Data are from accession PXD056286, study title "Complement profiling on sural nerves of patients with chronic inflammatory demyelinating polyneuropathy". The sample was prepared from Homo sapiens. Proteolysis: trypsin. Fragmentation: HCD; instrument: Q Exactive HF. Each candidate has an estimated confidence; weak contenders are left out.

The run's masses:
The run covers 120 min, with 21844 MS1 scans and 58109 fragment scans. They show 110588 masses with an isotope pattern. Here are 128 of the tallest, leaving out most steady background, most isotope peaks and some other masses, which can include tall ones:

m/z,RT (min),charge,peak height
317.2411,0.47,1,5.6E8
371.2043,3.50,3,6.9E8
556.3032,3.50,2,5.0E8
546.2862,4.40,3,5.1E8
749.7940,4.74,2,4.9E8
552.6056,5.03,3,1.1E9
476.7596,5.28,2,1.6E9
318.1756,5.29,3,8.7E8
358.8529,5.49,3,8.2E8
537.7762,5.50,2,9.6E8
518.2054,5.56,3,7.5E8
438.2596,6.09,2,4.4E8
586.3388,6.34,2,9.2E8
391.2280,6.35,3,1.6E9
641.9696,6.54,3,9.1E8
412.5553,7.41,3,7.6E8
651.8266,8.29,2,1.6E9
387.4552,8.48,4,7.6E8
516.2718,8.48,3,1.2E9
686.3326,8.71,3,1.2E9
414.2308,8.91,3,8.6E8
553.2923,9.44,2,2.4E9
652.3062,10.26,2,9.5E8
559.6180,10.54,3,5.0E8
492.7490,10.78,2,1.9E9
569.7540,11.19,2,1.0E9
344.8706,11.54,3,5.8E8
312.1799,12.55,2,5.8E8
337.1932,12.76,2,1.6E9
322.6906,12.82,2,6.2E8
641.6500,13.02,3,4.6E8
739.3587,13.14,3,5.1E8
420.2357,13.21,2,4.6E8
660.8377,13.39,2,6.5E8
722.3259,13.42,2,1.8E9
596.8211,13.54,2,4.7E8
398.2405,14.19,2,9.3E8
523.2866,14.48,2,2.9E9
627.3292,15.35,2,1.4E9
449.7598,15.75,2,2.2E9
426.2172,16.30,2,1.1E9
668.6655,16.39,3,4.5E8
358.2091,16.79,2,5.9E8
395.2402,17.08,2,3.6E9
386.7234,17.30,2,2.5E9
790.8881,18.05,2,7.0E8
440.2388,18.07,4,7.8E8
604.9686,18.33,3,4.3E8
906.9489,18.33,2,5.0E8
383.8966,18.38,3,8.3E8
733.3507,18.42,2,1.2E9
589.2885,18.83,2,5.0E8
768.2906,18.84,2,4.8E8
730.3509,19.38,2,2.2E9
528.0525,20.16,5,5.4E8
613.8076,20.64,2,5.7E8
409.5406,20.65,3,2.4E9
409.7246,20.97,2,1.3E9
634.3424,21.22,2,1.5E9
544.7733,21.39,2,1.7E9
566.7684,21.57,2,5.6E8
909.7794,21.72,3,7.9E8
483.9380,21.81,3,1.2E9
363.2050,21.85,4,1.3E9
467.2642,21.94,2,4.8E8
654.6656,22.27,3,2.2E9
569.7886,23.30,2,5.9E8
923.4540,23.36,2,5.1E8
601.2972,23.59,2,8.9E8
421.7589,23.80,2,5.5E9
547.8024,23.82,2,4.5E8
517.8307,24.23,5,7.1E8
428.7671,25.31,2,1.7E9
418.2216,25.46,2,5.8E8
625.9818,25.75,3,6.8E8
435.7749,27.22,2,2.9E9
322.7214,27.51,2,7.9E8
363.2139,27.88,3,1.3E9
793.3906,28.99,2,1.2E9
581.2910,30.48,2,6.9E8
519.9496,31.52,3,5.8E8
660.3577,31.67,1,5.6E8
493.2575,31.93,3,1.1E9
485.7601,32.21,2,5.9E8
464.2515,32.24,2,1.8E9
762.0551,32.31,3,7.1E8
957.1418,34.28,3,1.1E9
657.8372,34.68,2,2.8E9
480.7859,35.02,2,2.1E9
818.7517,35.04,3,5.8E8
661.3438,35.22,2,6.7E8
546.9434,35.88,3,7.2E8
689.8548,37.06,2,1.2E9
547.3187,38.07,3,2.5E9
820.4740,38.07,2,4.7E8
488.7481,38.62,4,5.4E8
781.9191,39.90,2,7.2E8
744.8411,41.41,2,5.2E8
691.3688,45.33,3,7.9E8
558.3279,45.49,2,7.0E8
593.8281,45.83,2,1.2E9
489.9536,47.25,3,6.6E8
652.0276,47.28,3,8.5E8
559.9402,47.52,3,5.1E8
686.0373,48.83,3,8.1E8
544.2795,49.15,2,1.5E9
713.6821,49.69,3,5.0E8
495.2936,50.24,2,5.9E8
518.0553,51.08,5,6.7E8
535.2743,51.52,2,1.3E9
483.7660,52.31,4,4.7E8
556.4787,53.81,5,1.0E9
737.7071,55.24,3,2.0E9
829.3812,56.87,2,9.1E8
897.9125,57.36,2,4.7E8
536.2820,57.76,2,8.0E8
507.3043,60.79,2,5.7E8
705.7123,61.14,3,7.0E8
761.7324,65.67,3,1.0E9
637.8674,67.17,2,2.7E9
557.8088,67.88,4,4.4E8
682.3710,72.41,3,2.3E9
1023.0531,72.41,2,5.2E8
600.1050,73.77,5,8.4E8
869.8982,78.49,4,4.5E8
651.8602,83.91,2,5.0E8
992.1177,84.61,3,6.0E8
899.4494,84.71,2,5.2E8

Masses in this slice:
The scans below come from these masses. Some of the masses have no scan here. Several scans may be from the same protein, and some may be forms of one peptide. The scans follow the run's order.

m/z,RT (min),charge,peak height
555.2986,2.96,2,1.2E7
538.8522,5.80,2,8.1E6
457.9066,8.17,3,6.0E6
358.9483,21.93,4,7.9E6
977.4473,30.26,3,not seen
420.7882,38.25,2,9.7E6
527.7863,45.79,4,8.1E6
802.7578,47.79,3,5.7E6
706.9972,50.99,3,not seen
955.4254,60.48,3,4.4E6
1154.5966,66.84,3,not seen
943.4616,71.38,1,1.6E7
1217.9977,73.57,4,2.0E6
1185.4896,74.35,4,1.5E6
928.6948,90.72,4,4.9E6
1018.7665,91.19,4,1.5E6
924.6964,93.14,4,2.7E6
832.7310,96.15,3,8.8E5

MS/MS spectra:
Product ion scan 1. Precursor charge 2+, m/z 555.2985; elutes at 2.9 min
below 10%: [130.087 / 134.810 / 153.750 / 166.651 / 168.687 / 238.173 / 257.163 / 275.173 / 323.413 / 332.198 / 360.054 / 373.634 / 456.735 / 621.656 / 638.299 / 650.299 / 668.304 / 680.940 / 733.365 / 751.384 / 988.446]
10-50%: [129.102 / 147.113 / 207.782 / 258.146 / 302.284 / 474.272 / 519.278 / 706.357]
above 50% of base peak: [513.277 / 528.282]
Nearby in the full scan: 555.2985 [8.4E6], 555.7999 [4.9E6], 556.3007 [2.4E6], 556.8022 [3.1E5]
Ions assigned: none
Sequence: unassigned

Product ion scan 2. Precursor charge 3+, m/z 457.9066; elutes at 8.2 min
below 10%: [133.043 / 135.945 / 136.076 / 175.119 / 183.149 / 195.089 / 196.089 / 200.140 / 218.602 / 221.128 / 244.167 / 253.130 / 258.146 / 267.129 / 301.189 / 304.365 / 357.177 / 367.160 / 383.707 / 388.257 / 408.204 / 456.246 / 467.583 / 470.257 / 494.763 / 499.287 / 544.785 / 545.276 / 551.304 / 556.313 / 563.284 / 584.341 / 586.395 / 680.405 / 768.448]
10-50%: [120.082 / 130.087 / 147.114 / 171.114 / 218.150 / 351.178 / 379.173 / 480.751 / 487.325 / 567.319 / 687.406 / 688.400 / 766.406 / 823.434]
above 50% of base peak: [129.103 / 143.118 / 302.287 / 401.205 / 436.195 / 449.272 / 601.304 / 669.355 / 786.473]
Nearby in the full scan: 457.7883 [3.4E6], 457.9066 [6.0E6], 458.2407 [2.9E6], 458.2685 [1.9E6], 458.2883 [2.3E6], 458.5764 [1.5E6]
Ions assigned:
- y1 +K, 147.11
- y2 +P, 244.17
- y3 +G, 301.19
- y5 +PT, 499.29
- y6 +G, 556.31
- y7 +P(+15.99), 669.36
- y8 +P, 766.41
- y8++, 383.71
- y9 +G, 823.43
- y10++ +H, 480.75
- y12++ +GA, 544.79
- y13++ +P(+15.99), 601.30
- y13+++, 401.21
- b2 +GL, 171.11
- y1-H2O, 129.10
- y1-NH3, 130.09
- a2, 143.12
- internal P(+15.99)GAH, 379.17
- internal P(+15.99)GAHG, 436.20
Sequence: GLP(+15.99)GAHGPP(+15.99)GPTGPK 0.85 / none of these 0.15
From: Collagen alpha-2(VIII) chain (COL8A2, P25067)

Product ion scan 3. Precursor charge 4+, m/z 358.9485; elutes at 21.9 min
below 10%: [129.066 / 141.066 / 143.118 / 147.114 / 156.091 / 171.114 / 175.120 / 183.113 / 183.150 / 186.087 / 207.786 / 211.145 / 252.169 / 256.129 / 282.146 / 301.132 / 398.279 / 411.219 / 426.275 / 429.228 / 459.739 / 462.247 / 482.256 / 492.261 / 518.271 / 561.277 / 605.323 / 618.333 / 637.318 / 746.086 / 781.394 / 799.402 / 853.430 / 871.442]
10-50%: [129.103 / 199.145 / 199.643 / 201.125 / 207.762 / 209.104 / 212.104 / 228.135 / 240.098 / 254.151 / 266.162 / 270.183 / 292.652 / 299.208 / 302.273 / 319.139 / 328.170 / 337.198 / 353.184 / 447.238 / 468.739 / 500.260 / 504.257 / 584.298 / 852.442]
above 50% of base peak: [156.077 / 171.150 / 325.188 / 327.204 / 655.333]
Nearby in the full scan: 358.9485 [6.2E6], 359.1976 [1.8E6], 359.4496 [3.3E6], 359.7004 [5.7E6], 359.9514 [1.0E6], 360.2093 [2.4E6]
Ions assigned:
- y1 +H, 156.08
- y2 +Y, 319.14
- y3 +K, 447.24
- y4 +H, 584.30
- y4++, 292.65
- y5 +A, 655.33
- y5++, 328.17
- y8++ +N(-17.03)AL, 468.74
- y9++ +A, 504.26
- b2 +VV, 199.15
- b3 +A, 270.18
- b4 +G, 327.20
- b5 +V, 426.28
- y2-H2O, 301.13
- y3-H2O, 429.23
- b3-H2O, 252.17
- a2, 171.15
- a4, 299.21
- a5, 398.28
- internal AG, 129.07
- internal VA-CO, 143.12
- internal VA, 171.11
- internal AH, 209.10
- internal VAG, 228.14
- internal AN(-17.03)A, 240.10
- internal HK, 266.16
- internal N(-17.03)AL, 282.15
- internal AHK, 337.20
- internal AN(-17.03)AL, 353.18
- internal AHKY, 500.26
Sequence: VVAGVAN(-17.03)ALAHKYH 0.70 / none of these 0.30
From: Hemoglobin subunit beta (HBB, P68871) (or a close relative), if the peptide is right

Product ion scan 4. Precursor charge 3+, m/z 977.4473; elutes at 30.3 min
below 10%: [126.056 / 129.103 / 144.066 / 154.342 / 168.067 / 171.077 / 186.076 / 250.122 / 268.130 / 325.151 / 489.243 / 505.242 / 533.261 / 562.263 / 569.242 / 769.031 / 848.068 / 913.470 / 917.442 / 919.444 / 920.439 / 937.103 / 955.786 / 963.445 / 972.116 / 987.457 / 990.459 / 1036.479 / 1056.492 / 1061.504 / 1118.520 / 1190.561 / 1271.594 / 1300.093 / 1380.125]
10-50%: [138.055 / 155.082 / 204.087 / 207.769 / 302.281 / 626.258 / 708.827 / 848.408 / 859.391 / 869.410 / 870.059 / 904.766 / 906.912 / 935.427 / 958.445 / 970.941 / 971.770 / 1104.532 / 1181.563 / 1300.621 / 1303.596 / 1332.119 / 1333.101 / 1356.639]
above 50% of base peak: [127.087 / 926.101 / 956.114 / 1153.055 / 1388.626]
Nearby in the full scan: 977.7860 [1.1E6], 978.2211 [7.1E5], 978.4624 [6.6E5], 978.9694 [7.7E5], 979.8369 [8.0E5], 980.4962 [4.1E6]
Ions assigned:
- y5, 489.24
- y9, 859.39
- y11 +GA, 987.46
- y15++, 708.83
- y19++, 906.91
- y20++ +G, 935.43
- y21++ +A, 970.94
- y24++ +PGL, 1104.53
- y25++ +P, 1153.06
- y26++ +G, 1181.56
- y28++ +PM(+15.99), 1303.60
- y29++ +G, 1332.12
- y30++ +P(+15.99), 1388.63
- y31+++ +P, 958.45
- b2 +GP, 155.08
- b3 +P(+15.99), 268.13
- b4 +G, 325.15
- b6 +PM(+15.99), 569.24
- b7 +G, 626.26
- b11, 990.46
- b12 +A, 1061.50
- b13 +G, 1118.52
- b23++, 1036.48
- y30-CH4SO++, 1356.64
- y30-NH3++, 1380.13
- b3-H2O, 250.12
- b6-CH4SO, 505.24
- b7-CH4SO, 562.26
- b21-H2O++, 963.45
- a2, 127.09
- precursor-CH4SO+++, 956.11
- precursor-NH3+++, 971.77
- internal P(+15.99)G, 171.08
Sequence: GPP(+15.99)GPM(+15.99)GPPGLAGPP(+15.99)GESGREGAP(+15.99)GAEGSP(+15.99)GR 0.25 / GPP(+15.99)GP(+15.99)MGPPGLAGPP(+15.99)GESGREGAP(+15.99)GAEGSP(+15.99)GR 0.10 / none of these 0.65
From: Collagen alpha-1(I) chain (COL1A1, P02452), if the peptide is right

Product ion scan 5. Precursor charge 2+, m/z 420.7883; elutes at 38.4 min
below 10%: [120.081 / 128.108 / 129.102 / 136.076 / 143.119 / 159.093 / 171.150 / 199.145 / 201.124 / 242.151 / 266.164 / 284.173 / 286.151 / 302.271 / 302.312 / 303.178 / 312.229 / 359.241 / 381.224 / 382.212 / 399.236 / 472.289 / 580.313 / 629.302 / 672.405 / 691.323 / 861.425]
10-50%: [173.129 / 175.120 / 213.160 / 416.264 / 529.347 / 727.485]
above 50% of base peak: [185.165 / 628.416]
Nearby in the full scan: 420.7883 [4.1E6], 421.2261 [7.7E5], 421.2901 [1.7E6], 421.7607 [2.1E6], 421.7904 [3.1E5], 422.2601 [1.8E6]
Ions assigned:
- y1 +R, 175.12
- y2 +Q, 303.18
- y3 +L, 416.26
- y4 +L, 529.35
- y5 +V, 628.42
- y6 +V, 727.49
- b2 +IV, 213.16
- b3 +V, 312.23
- y2-NH3, 286.15
- y3-NH3, 399.24
- a2, 185.17
- internal VV-CO, 171.15
- internal VV, 199.15
- internal LQ, 242.15
Sequence: IVVLLQR 0.99
From: Proteasome activator complex subunit 1 (PSME1, Q06323)

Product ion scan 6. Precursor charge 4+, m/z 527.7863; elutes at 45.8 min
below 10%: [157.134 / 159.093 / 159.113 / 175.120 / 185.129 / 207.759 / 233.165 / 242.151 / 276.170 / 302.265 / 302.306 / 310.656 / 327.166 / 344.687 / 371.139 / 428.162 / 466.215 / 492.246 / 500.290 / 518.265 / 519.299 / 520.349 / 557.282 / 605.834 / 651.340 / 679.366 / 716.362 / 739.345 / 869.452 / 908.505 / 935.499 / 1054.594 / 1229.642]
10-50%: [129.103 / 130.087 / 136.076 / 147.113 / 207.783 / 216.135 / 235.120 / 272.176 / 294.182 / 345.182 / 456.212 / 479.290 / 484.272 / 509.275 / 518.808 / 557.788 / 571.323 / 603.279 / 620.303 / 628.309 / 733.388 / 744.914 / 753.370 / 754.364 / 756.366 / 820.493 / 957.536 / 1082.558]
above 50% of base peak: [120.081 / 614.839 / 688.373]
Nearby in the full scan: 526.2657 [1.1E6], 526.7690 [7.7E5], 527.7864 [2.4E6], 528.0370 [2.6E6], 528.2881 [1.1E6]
Ions assigned:
- y1 +K, 147.11
- y2 +F, 294.18
- y4 +LL, 520.35
- y7 +GKD, 820.49
- y10++ +SPH, 571.32
- y11++ +S, 614.84
- y12++ +F, 688.37
- y13++ +L, 744.91
- b2 +SK, 216.14
- b4 +EF, 492.25
- b5 +Q, 620.30
- b5++, 310.66
- b6 +L, 733.39
- y1-H2O, 129.10
- y1-NH3, 130.09
- y2-H2O, 276.17
- y11-H2O++, 605.83
- y12-H2O++, 679.37
- b3-H2O, 327.17
- b5-NH3, 603.28
- b6-NH3, 716.36
- internal PH, 235.12
- internal QL, 242.15
- internal EFQL, 518.27
- F immonium, 120.08
Sequence: SKEFQLFSSPHGKDLLFK 0.99
From: Serotransferrin (TF, P02787)

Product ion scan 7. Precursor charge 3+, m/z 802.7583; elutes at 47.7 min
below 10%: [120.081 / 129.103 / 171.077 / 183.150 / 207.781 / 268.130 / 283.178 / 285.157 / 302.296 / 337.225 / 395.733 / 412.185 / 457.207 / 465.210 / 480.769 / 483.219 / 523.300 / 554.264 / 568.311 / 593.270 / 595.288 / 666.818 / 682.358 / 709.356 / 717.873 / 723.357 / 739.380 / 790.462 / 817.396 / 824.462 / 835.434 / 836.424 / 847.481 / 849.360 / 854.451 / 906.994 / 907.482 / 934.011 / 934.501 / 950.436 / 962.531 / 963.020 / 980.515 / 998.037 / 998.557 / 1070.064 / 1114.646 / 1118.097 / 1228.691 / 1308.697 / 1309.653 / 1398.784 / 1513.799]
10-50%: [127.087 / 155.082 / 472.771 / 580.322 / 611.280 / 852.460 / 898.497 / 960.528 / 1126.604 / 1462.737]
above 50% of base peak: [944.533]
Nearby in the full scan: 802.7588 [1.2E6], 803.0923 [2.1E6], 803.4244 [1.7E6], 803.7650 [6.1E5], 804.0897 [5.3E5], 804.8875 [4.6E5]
Ions assigned:
- y5, 523.30
- y6 +G, 580.32
- y8 +PI, 790.46
- y8++, 395.73
- y9 +G, 847.48
- y10 +P, 944.53
- y10++, 472.77
- y12 +GL, 1114.65
- y13 +N, 1228.69
- y15 +GL, 1398.78
- y16 +D, 1513.80
- y19++ +PGK, 898.50
- y20++ +A, 934.01
- y21++ +G, 962.53
- y22++ +A, 998.04
- y24++ +GS, 1070.06
- y25++ +P(+15.99), 1126.60
- b2 +GP, 155.08
- b3 +P(+15.99), 268.13
- b5 +GS, 412.19
- b6 +A, 483.22
- b8 +GA, 611.28
- b17, 1462.74
- y25-NH3++, 1118.10
- b6-H2O, 465.21
- b8-H2O, 593.27
- b16-NH3++, 666.82
- b17-NH3++, 723.36
- a2, 127.09
- internal P(+15.99)G, 171.08
- internal PGK, 283.18
- internal GLN, 285.16
- internal P(+15.99)GSAGA, 457.21
- internal PGKDGL, 568.31
Sequence: GPP(+15.99)GSAGAPGKDGLNGLPGPIGPPGPR 0.90
From: Collagen alpha-1(I) chain (COL1A1, P02452)

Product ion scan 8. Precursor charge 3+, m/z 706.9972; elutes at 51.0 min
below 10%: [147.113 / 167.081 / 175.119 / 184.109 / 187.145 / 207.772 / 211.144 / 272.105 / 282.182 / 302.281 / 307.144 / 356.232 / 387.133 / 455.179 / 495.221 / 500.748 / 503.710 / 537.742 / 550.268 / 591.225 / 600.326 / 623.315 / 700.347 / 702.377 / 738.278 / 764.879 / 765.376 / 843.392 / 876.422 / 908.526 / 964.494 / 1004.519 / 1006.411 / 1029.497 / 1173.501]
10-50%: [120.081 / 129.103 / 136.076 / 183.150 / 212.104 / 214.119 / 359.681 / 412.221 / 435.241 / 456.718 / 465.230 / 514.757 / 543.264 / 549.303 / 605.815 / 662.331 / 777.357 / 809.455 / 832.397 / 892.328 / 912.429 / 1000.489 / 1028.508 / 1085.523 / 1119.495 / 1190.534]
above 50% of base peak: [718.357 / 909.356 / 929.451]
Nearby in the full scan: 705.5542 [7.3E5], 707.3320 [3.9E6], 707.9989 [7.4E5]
Ions assigned:
- y1 +K, 147.11
- y2 +C(+57.02), 307.14
- y3 +K, 435.24
- y4 +D, 550.27
- y6 +PA, 718.36
- y6++, 359.68
- y7 +N, 832.40
- y8 +P, 929.45
- y8++, 465.23
- y9 +A, 1000.49
- y9++, 500.75
- y11++ +PL, 605.82
- y14++ +FGN, 764.88
- b2 +C(+39.99)K, 272.11
- b3 +D, 387.13
- b5 +GF, 591.23
- b8 +FGN, 909.36
- b8++, 455.18
- b9 +P, 1006.41
- b9++, 503.71
- b10 +L, 1119.50
- b11 +A, 1190.53
- y1-H2O, 129.10
- y6-H2O, 700.35
- y8-NH3, 912.43
- y8-NH3++, 456.72
- b8-NH3, 892.33
- b11-NH3, 1173.50
- internal PL-CO, 183.15
- internal NP-CO, 184.11
- internal PL, 211.14
- internal NP, 212.10
- internal PLA, 282.18
- internal PADK, 412.22
- internal PNPAD, 495.22
- internal PNPADK, 623.32
- F immonium, 120.08
- y14++ iso1, 765.38
Sequence: C(+39.99)KDGFFGNPLAPNPADKC(+57.02)K 0.75 / none of these 0.25
From: Laminin subunit gamma-1 (LAMC1, P11047), if the peptide is right

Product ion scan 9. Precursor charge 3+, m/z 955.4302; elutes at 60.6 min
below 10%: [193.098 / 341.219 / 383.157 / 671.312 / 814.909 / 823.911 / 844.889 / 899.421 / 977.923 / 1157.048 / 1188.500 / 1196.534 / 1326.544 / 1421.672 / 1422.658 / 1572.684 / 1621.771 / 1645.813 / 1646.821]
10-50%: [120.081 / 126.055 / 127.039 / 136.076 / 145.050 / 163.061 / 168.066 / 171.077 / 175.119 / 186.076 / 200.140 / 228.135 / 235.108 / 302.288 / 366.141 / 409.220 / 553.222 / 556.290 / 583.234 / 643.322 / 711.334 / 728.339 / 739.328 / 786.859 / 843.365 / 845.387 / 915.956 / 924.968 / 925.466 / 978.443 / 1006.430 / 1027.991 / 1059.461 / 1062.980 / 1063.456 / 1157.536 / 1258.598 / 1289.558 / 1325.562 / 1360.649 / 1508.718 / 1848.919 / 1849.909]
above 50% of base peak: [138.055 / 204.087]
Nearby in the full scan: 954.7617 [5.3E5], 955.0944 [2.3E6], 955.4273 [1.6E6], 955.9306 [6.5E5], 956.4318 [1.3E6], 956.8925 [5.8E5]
Ions assigned: none
Sequence: no confident match

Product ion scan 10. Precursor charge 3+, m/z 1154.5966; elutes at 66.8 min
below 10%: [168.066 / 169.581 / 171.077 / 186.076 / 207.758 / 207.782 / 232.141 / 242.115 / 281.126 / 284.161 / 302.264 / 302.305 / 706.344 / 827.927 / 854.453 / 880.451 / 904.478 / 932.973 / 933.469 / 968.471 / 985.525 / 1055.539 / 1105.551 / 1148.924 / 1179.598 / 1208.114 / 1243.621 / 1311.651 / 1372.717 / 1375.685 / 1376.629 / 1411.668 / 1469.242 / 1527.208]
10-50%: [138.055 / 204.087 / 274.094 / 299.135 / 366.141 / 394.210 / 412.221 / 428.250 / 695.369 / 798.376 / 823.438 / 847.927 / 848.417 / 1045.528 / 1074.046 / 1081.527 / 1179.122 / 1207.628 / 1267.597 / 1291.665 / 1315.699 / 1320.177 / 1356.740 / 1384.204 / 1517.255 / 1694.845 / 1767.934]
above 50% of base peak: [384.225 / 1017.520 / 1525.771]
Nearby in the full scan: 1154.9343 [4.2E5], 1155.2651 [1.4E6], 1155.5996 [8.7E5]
Ions assigned:
- y2 +GR, 232.14
- y8, 798.38
- y10 +GL, 968.47
- y11 +P(+15.99), 1081.53
- y13 +GE, 1267.60
- y21++, 1045.53
- y22++ +G, 1074.05
- y24++ +PI, 1179.12
- y25++ +G, 1207.63
- y27++ +PA, 1291.67
- y28++ +G, 1320.18
- y29++ +Q, 1384.20
- y31++ +GL, 1469.24
- y32++ +P(+15.99), 1525.77
- b3 +GPS, 242.12
- b4 +G, 299.14
- b5 +I, 412.22
- b8 +P(+15.99)GL, 695.37
- b9 +Q, 823.44
- b10 +G, 880.45
- b13 +PAG, 1105.55
- b15 +PI, 1315.70
- b16 +G, 1372.72
- y28-NH3++, 1311.65
- y29-NH3++, 1375.69
- y32-NH3++, 1517.26
- b4-H2O, 281.13
- b5-H2O, 394.21
- a5, 384.23
- precursor-NH3+++, 1148.92
- internal P(+15.99)G, 171.08
- internal GIP(+15.99), 284.16
- internal LKGE, 428.25
Sequence: GPSGIP(+15.99)GLQGPAGPIGP(+15.99)QGLP(+15.99)GLKGEP(+15.99)GLP(+15.99)GPP(+15.99)GEGR 0.25 / GPSGIP(+15.99)GLQGPAGPIGPQGLP(+15.99)GLKGEP(+15.99)GLP(+15.99)GP(+15.99)P(+15.99)GEGR 0.10 / none of these 0.65
From: Collagen alpha-2(VIII) chain (COL8A2, P25067), if the peptide is right

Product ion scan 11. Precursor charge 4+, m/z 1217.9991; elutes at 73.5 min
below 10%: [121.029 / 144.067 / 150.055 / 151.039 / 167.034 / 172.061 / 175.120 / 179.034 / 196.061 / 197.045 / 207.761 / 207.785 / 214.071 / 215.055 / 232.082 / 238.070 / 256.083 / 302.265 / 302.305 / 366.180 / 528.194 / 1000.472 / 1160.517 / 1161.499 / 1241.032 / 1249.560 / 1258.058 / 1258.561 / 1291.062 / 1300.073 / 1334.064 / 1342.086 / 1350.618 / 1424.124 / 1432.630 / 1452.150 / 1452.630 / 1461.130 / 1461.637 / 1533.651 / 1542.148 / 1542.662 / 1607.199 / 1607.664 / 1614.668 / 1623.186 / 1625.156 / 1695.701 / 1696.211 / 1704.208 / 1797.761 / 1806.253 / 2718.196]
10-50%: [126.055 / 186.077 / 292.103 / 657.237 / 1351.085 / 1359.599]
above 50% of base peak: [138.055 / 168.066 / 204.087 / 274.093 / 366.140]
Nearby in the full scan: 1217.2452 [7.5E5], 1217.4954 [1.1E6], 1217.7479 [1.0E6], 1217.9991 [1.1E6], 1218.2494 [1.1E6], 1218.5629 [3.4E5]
Ions assigned: none
Sequence: no peptide assigned

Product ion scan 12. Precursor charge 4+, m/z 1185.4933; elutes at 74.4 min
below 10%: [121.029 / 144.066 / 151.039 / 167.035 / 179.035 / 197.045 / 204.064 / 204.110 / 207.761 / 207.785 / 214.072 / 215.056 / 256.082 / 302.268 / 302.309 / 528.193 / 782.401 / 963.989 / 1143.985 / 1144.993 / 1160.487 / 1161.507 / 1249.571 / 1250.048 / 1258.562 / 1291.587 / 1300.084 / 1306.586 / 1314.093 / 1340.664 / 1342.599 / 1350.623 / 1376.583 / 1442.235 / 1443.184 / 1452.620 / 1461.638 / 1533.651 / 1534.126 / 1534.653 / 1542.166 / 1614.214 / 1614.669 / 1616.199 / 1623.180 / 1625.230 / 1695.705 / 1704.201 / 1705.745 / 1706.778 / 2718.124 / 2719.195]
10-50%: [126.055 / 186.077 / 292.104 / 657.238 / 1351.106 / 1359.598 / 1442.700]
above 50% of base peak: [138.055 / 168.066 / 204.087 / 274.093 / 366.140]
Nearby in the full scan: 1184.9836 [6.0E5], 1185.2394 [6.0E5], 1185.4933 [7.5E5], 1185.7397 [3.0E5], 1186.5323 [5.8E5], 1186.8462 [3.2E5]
Ions assigned: none
Sequence: no reliable match

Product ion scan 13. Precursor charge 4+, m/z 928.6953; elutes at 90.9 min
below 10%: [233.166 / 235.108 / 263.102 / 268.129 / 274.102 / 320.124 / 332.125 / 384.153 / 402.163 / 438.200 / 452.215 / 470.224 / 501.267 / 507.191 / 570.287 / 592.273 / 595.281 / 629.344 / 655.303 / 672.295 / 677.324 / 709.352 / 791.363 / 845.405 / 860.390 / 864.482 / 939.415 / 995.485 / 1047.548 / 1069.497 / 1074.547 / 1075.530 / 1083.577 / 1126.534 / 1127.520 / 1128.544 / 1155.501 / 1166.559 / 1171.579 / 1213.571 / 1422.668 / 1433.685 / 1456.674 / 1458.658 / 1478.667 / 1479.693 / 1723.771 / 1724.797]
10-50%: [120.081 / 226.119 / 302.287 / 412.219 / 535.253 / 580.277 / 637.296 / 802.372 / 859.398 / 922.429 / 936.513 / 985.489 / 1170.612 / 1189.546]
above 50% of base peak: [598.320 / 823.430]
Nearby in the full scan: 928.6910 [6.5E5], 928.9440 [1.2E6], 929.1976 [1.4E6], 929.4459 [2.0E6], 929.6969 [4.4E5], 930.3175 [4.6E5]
Ions assigned:
- y4, 501.27
- y5 +P, 598.32
- y7 +PQ, 823.43
- y7++, 412.22
- y8 +L, 936.51
- y9 +F, 1083.58
- y10 +S, 1170.61
- y21++, 1128.54
- y23++ +P(+15.99)G, 1213.57
- b3 +TGD, 274.10
- b5 +AG, 402.16
- b8 +PVG, 655.30
- b11 +PP(+15.99)G, 922.43
- b14 +PP(+15.99)G, 1189.55
- b17 +PP(+15.99)G, 1456.67
- b20 +PP(+15.99)G, 1723.77
- y6-NH3, 709.35
- y15-H2O++, 845.41
- b5-H2O, 384.15
- b7-H2O, 580.28
- b8-H2O, 637.30
- internal PQ, 226.12
- internal FS, 235.11
- internal FD, 263.10
- internal GPP(+15.99), 268.13
- internal GFD, 320.12
- internal P(+15.99)GPP(+15.99)G, 438.20
- internal PPQE, 452.22
- internal PP(+15.99)GPP(+15.99)G, 535.25
- internal PQPPQE, 677.32
- F immonium, 120.08
Sequence: TGDAGPVGPP(+15.99)GPP(+15.99)GPP(+15.99)GPP(+15.99)GPPSAGFDFSFLPQPPQEK 0.35 / none of these 0.65
From: Collagen alpha-1(I) chain (COL1A1, P02452), if the peptide is right

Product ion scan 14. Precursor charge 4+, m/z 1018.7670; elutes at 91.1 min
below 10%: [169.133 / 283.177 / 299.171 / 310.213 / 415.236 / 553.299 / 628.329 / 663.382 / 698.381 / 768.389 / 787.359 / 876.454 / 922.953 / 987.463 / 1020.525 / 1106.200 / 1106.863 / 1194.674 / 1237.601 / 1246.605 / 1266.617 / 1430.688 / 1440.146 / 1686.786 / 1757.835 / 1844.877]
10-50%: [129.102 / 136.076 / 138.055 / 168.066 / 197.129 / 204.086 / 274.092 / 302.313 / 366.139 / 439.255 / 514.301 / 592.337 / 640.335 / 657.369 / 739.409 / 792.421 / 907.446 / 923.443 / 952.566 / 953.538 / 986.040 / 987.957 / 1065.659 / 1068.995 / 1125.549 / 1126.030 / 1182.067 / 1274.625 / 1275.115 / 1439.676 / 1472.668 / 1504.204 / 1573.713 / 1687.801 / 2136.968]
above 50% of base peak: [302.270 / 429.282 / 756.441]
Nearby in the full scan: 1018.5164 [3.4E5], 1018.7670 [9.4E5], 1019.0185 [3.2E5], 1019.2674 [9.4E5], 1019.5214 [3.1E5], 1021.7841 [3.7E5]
Ions assigned:
- y4, 429.28
- y5 +Y, 592.34
- y6 +A, 663.38
- y7 +E, 792.42
- y8 +D, 907.45
- y9 +L, 1020.53
- y12 +C(+57.02)EY, 1472.67
- y13 +T, 1573.71
- y13++, 787.36
- y14 +I, 1686.79
- y15 +A, 1757.84
- y16 +S, 1844.88
- y16++, 922.95
- y17++ +E, 987.46
- y18 +Y, 2136.97
- y18++, 1069.00
- y19++ +I, 1125.55
- y20++ +L, 1182.07
- y21++ +Q(+0.98), 1246.61
- y22++ +G, 1275.12
- y25++ +NSQ, 1439.68
- y26++ +E, 1504.20
- y29+++ +PVL, 1106.20
- b6, 657.37
- b7 +V, 756.44
- b9 +PV, 952.57
- b10 +L, 1065.66
- b11 +E, 1194.67
- b13++ +NS, 698.38
- y1-H2O, 129.10
- y21-H2O++, 1237.60
- y22-NH3++, 1266.62
- y25-H2O++, 1430.69
- b6-NH3, 640.34
- b7-NH3, 739.41
- internal VP-CO, 169.13
- internal VP, 197.13
- internal PGK, 283.18
- internal LVP, 310.21
- internal PFGL, 415.24
- internal PVLE, 439.26
- internal PFGLV, 514.30
- internal PVLEN, 553.30
- Y immonium, 136.08
- y17++ iso1, 987.96
- y14 iso1, 1687.80
Sequence: KNPFGLVPVLENSQGQ(+0.98)LIYESAITC(+57.02)EYLDEAYPGKK 0.50 / KNPFGLVPVLENSQGQLIYESAITC(+57.02)EYLDEAYPGKK via the M+1 peak 0.30 / KNPFGLVPVLENSQ(+0.98)GQLIYESAITC(+57.02)EYLDEAYPGKK 0.10 / KNPFGLVPVLEN(+0.98)SQGQLIYESAITC(+57.02)EYLDEAYPGKK 0.05
From: Glutathione S-transferase omega-1 (GSTO1, P78417)

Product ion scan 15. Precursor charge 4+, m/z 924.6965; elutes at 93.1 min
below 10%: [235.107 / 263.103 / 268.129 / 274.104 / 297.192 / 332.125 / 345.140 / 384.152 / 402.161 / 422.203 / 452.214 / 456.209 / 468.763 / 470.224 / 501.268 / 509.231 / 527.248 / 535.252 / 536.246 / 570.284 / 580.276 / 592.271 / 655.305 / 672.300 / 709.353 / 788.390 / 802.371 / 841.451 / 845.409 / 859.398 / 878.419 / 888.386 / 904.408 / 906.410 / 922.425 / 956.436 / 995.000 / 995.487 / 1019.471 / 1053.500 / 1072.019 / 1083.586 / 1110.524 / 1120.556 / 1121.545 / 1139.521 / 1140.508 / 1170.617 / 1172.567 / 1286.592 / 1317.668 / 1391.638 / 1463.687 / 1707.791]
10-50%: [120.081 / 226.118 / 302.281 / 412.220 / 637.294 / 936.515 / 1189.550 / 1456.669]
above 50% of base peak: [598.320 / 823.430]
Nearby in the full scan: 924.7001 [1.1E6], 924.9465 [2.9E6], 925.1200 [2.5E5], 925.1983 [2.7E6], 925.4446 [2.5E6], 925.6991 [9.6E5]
Ions assigned:
- y4, 501.27
- y5 +P, 598.32
- y7 +PQ, 823.43
- y7++, 412.22
- y8 +L, 936.52
- y8++, 468.76
- y9 +F, 1083.59
- y10 +S, 1170.62
- y11 +F, 1317.67
- y18++, 995.00
- y20++ +PG, 1072.02
- y21++ +P, 1120.56
- b3 +TGD, 274.10
- b4 +A, 345.14
- b5 +G, 402.16
- b8 +PVG, 655.31
- b11 +PP(+15.99)G, 922.43
- b12 +P, 1019.47
- b14 +P(+15.99)G, 1189.55
- b15 +P, 1286.59
- b17 +P(+15.99)G, 1456.67
- b20 +PPG, 1707.79
- y6-NH3, 709.35
- y15-H2O++, 845.41
- b5-H2O, 384.15
- b7-H2O, 580.28
- b8-H2O, 637.29
- b11-H2O, 904.41
- internal PQ, 226.12
- internal FS, 235.11
- internal FD, 263.10
- internal GPP(+15.99), 268.13
- internal P(+15.99)GPPG, 422.20
- internal PPQE, 452.21
- internal PP(+15.99)GPP(+15.99)G, 535.25
- F immonium, 120.08
Sequence: TGDAGPVGPP(+15.99)GPP(+15.99)GPP(+15.99)GPPGPPSAGFDFSFLPQPPQEK 0.35 / none of these 0.65
From: Collagen alpha-1(I) chain (COL1A1, P02452), if the peptide is right

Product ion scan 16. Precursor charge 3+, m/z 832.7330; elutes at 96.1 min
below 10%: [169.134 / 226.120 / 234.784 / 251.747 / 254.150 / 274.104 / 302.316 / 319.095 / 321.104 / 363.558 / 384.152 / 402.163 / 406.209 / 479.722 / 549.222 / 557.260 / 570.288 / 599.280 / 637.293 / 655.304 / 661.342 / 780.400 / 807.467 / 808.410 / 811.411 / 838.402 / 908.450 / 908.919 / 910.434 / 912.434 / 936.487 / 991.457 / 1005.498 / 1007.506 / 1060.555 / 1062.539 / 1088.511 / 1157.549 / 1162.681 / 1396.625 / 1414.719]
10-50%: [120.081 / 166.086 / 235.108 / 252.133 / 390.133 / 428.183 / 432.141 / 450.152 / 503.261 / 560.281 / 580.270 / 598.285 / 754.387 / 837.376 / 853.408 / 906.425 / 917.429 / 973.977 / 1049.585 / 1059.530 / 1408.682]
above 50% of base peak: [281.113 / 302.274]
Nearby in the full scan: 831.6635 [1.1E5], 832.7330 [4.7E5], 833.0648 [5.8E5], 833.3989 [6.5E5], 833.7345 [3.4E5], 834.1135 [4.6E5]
Ions assigned:
- y1 +F, 166.09
- y2 +D, 281.11
- y3 +F, 428.18
- y8, 837.38
- y10 +PG, 991.46
- y11 +P, 1088.51
- b3 +TGD, 274.10
- b5 +AG, 402.16
- b7 +PV, 598.29
- b8 +G, 655.30
- b11 +PPG, 906.43
- b14 +PPG, 1157.55
- b17 +PPG, 1408.68
- b5-H2O, 384.15
- b7-H2O, 580.27
- b8-H2O, 637.29
- a7, 570.29
- internal AGP, 226.12
- internal GPP, 252.13
- internal GPV, 254.15
- internal PGPPG, 406.21
- internal PPGPPG, 503.26
- F immonium, 120.08
Sequence: TGDAGPVGPPGPPGPPGPPGPPSAGFDF 0.90
From: Collagen alpha-1(I) chain (COL1A1, P02452)

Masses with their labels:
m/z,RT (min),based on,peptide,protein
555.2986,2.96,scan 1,unknown,-
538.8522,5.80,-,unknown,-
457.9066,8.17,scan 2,GLP(+15.99)GAHGPP(+15.99)GPTGPK,COL8A2
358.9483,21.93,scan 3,VVAGVAN(-17.03)ALAHKYH (uncertain),"HBB (or a close relative), if the peptide is right"
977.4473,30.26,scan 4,GPP(+15.99)GPM(+15.99)GPPGLAGPP(+15.99)GESGREGAP(+15.99)GAEGSP(+15.99)GR (only a guess),"COL1A1, if the peptide is right"
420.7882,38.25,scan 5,IVVLLQR,PSME1
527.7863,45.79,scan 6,SKEFQLFSSPHGKDLLFK,TF
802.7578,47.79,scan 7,GPP(+15.99)GSAGAPGKDGLNGLPGPIGPPGPR,COL1A1
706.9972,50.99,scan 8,C(+39.99)KDGFFGNPLAPNPADKC(+57.02)K (uncertain),"LAMC1, if the peptide is right"
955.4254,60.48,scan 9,unknown,-
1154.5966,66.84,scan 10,GPSGIP(+15.99)GLQGPAGPIGP(+15.99)QGLP(+15.99)GLKGEP(+15.99)GLP(+15.99)GPP(+15.99)GEGR (only a guess),"COL8A2, if the peptide is right"
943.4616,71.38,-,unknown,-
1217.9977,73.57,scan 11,unknown,-
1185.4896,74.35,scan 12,unknown,-
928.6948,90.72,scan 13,TGDAGPVGPP(+15.99)GPP(+15.99)GPP(+15.99)GPP(+15.99)GPPSAGFDFSFLPQPPQEK (only a guess),"COL1A1, if the peptide is right"
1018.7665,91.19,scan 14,KNPFGLVPVLENSQGQ(+0.98)LIYESAITC(+57.02)EYLDEAYPGKK (modification uncertain),GSTO1
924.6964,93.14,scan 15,TGDAGPVGPP(+15.99)GPP(+15.99)GPP(+15.99)GPPGPPSAGFDFSFLPQPPQEK (only a guess),"COL1A1, if the peptide is right"
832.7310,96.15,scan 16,TGDAGPVGPPGPPGPPGPPGPPSAGFDF,COL1A1

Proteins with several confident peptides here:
- Scans 7 and 16: 2 peptides of Collagen alpha-1(I) chain (COL1A1, P02452). These scans cover residues 1142-1168 and 1171-1198 of its 1464 residues. Scans 4, 13 and 15 may belong here too.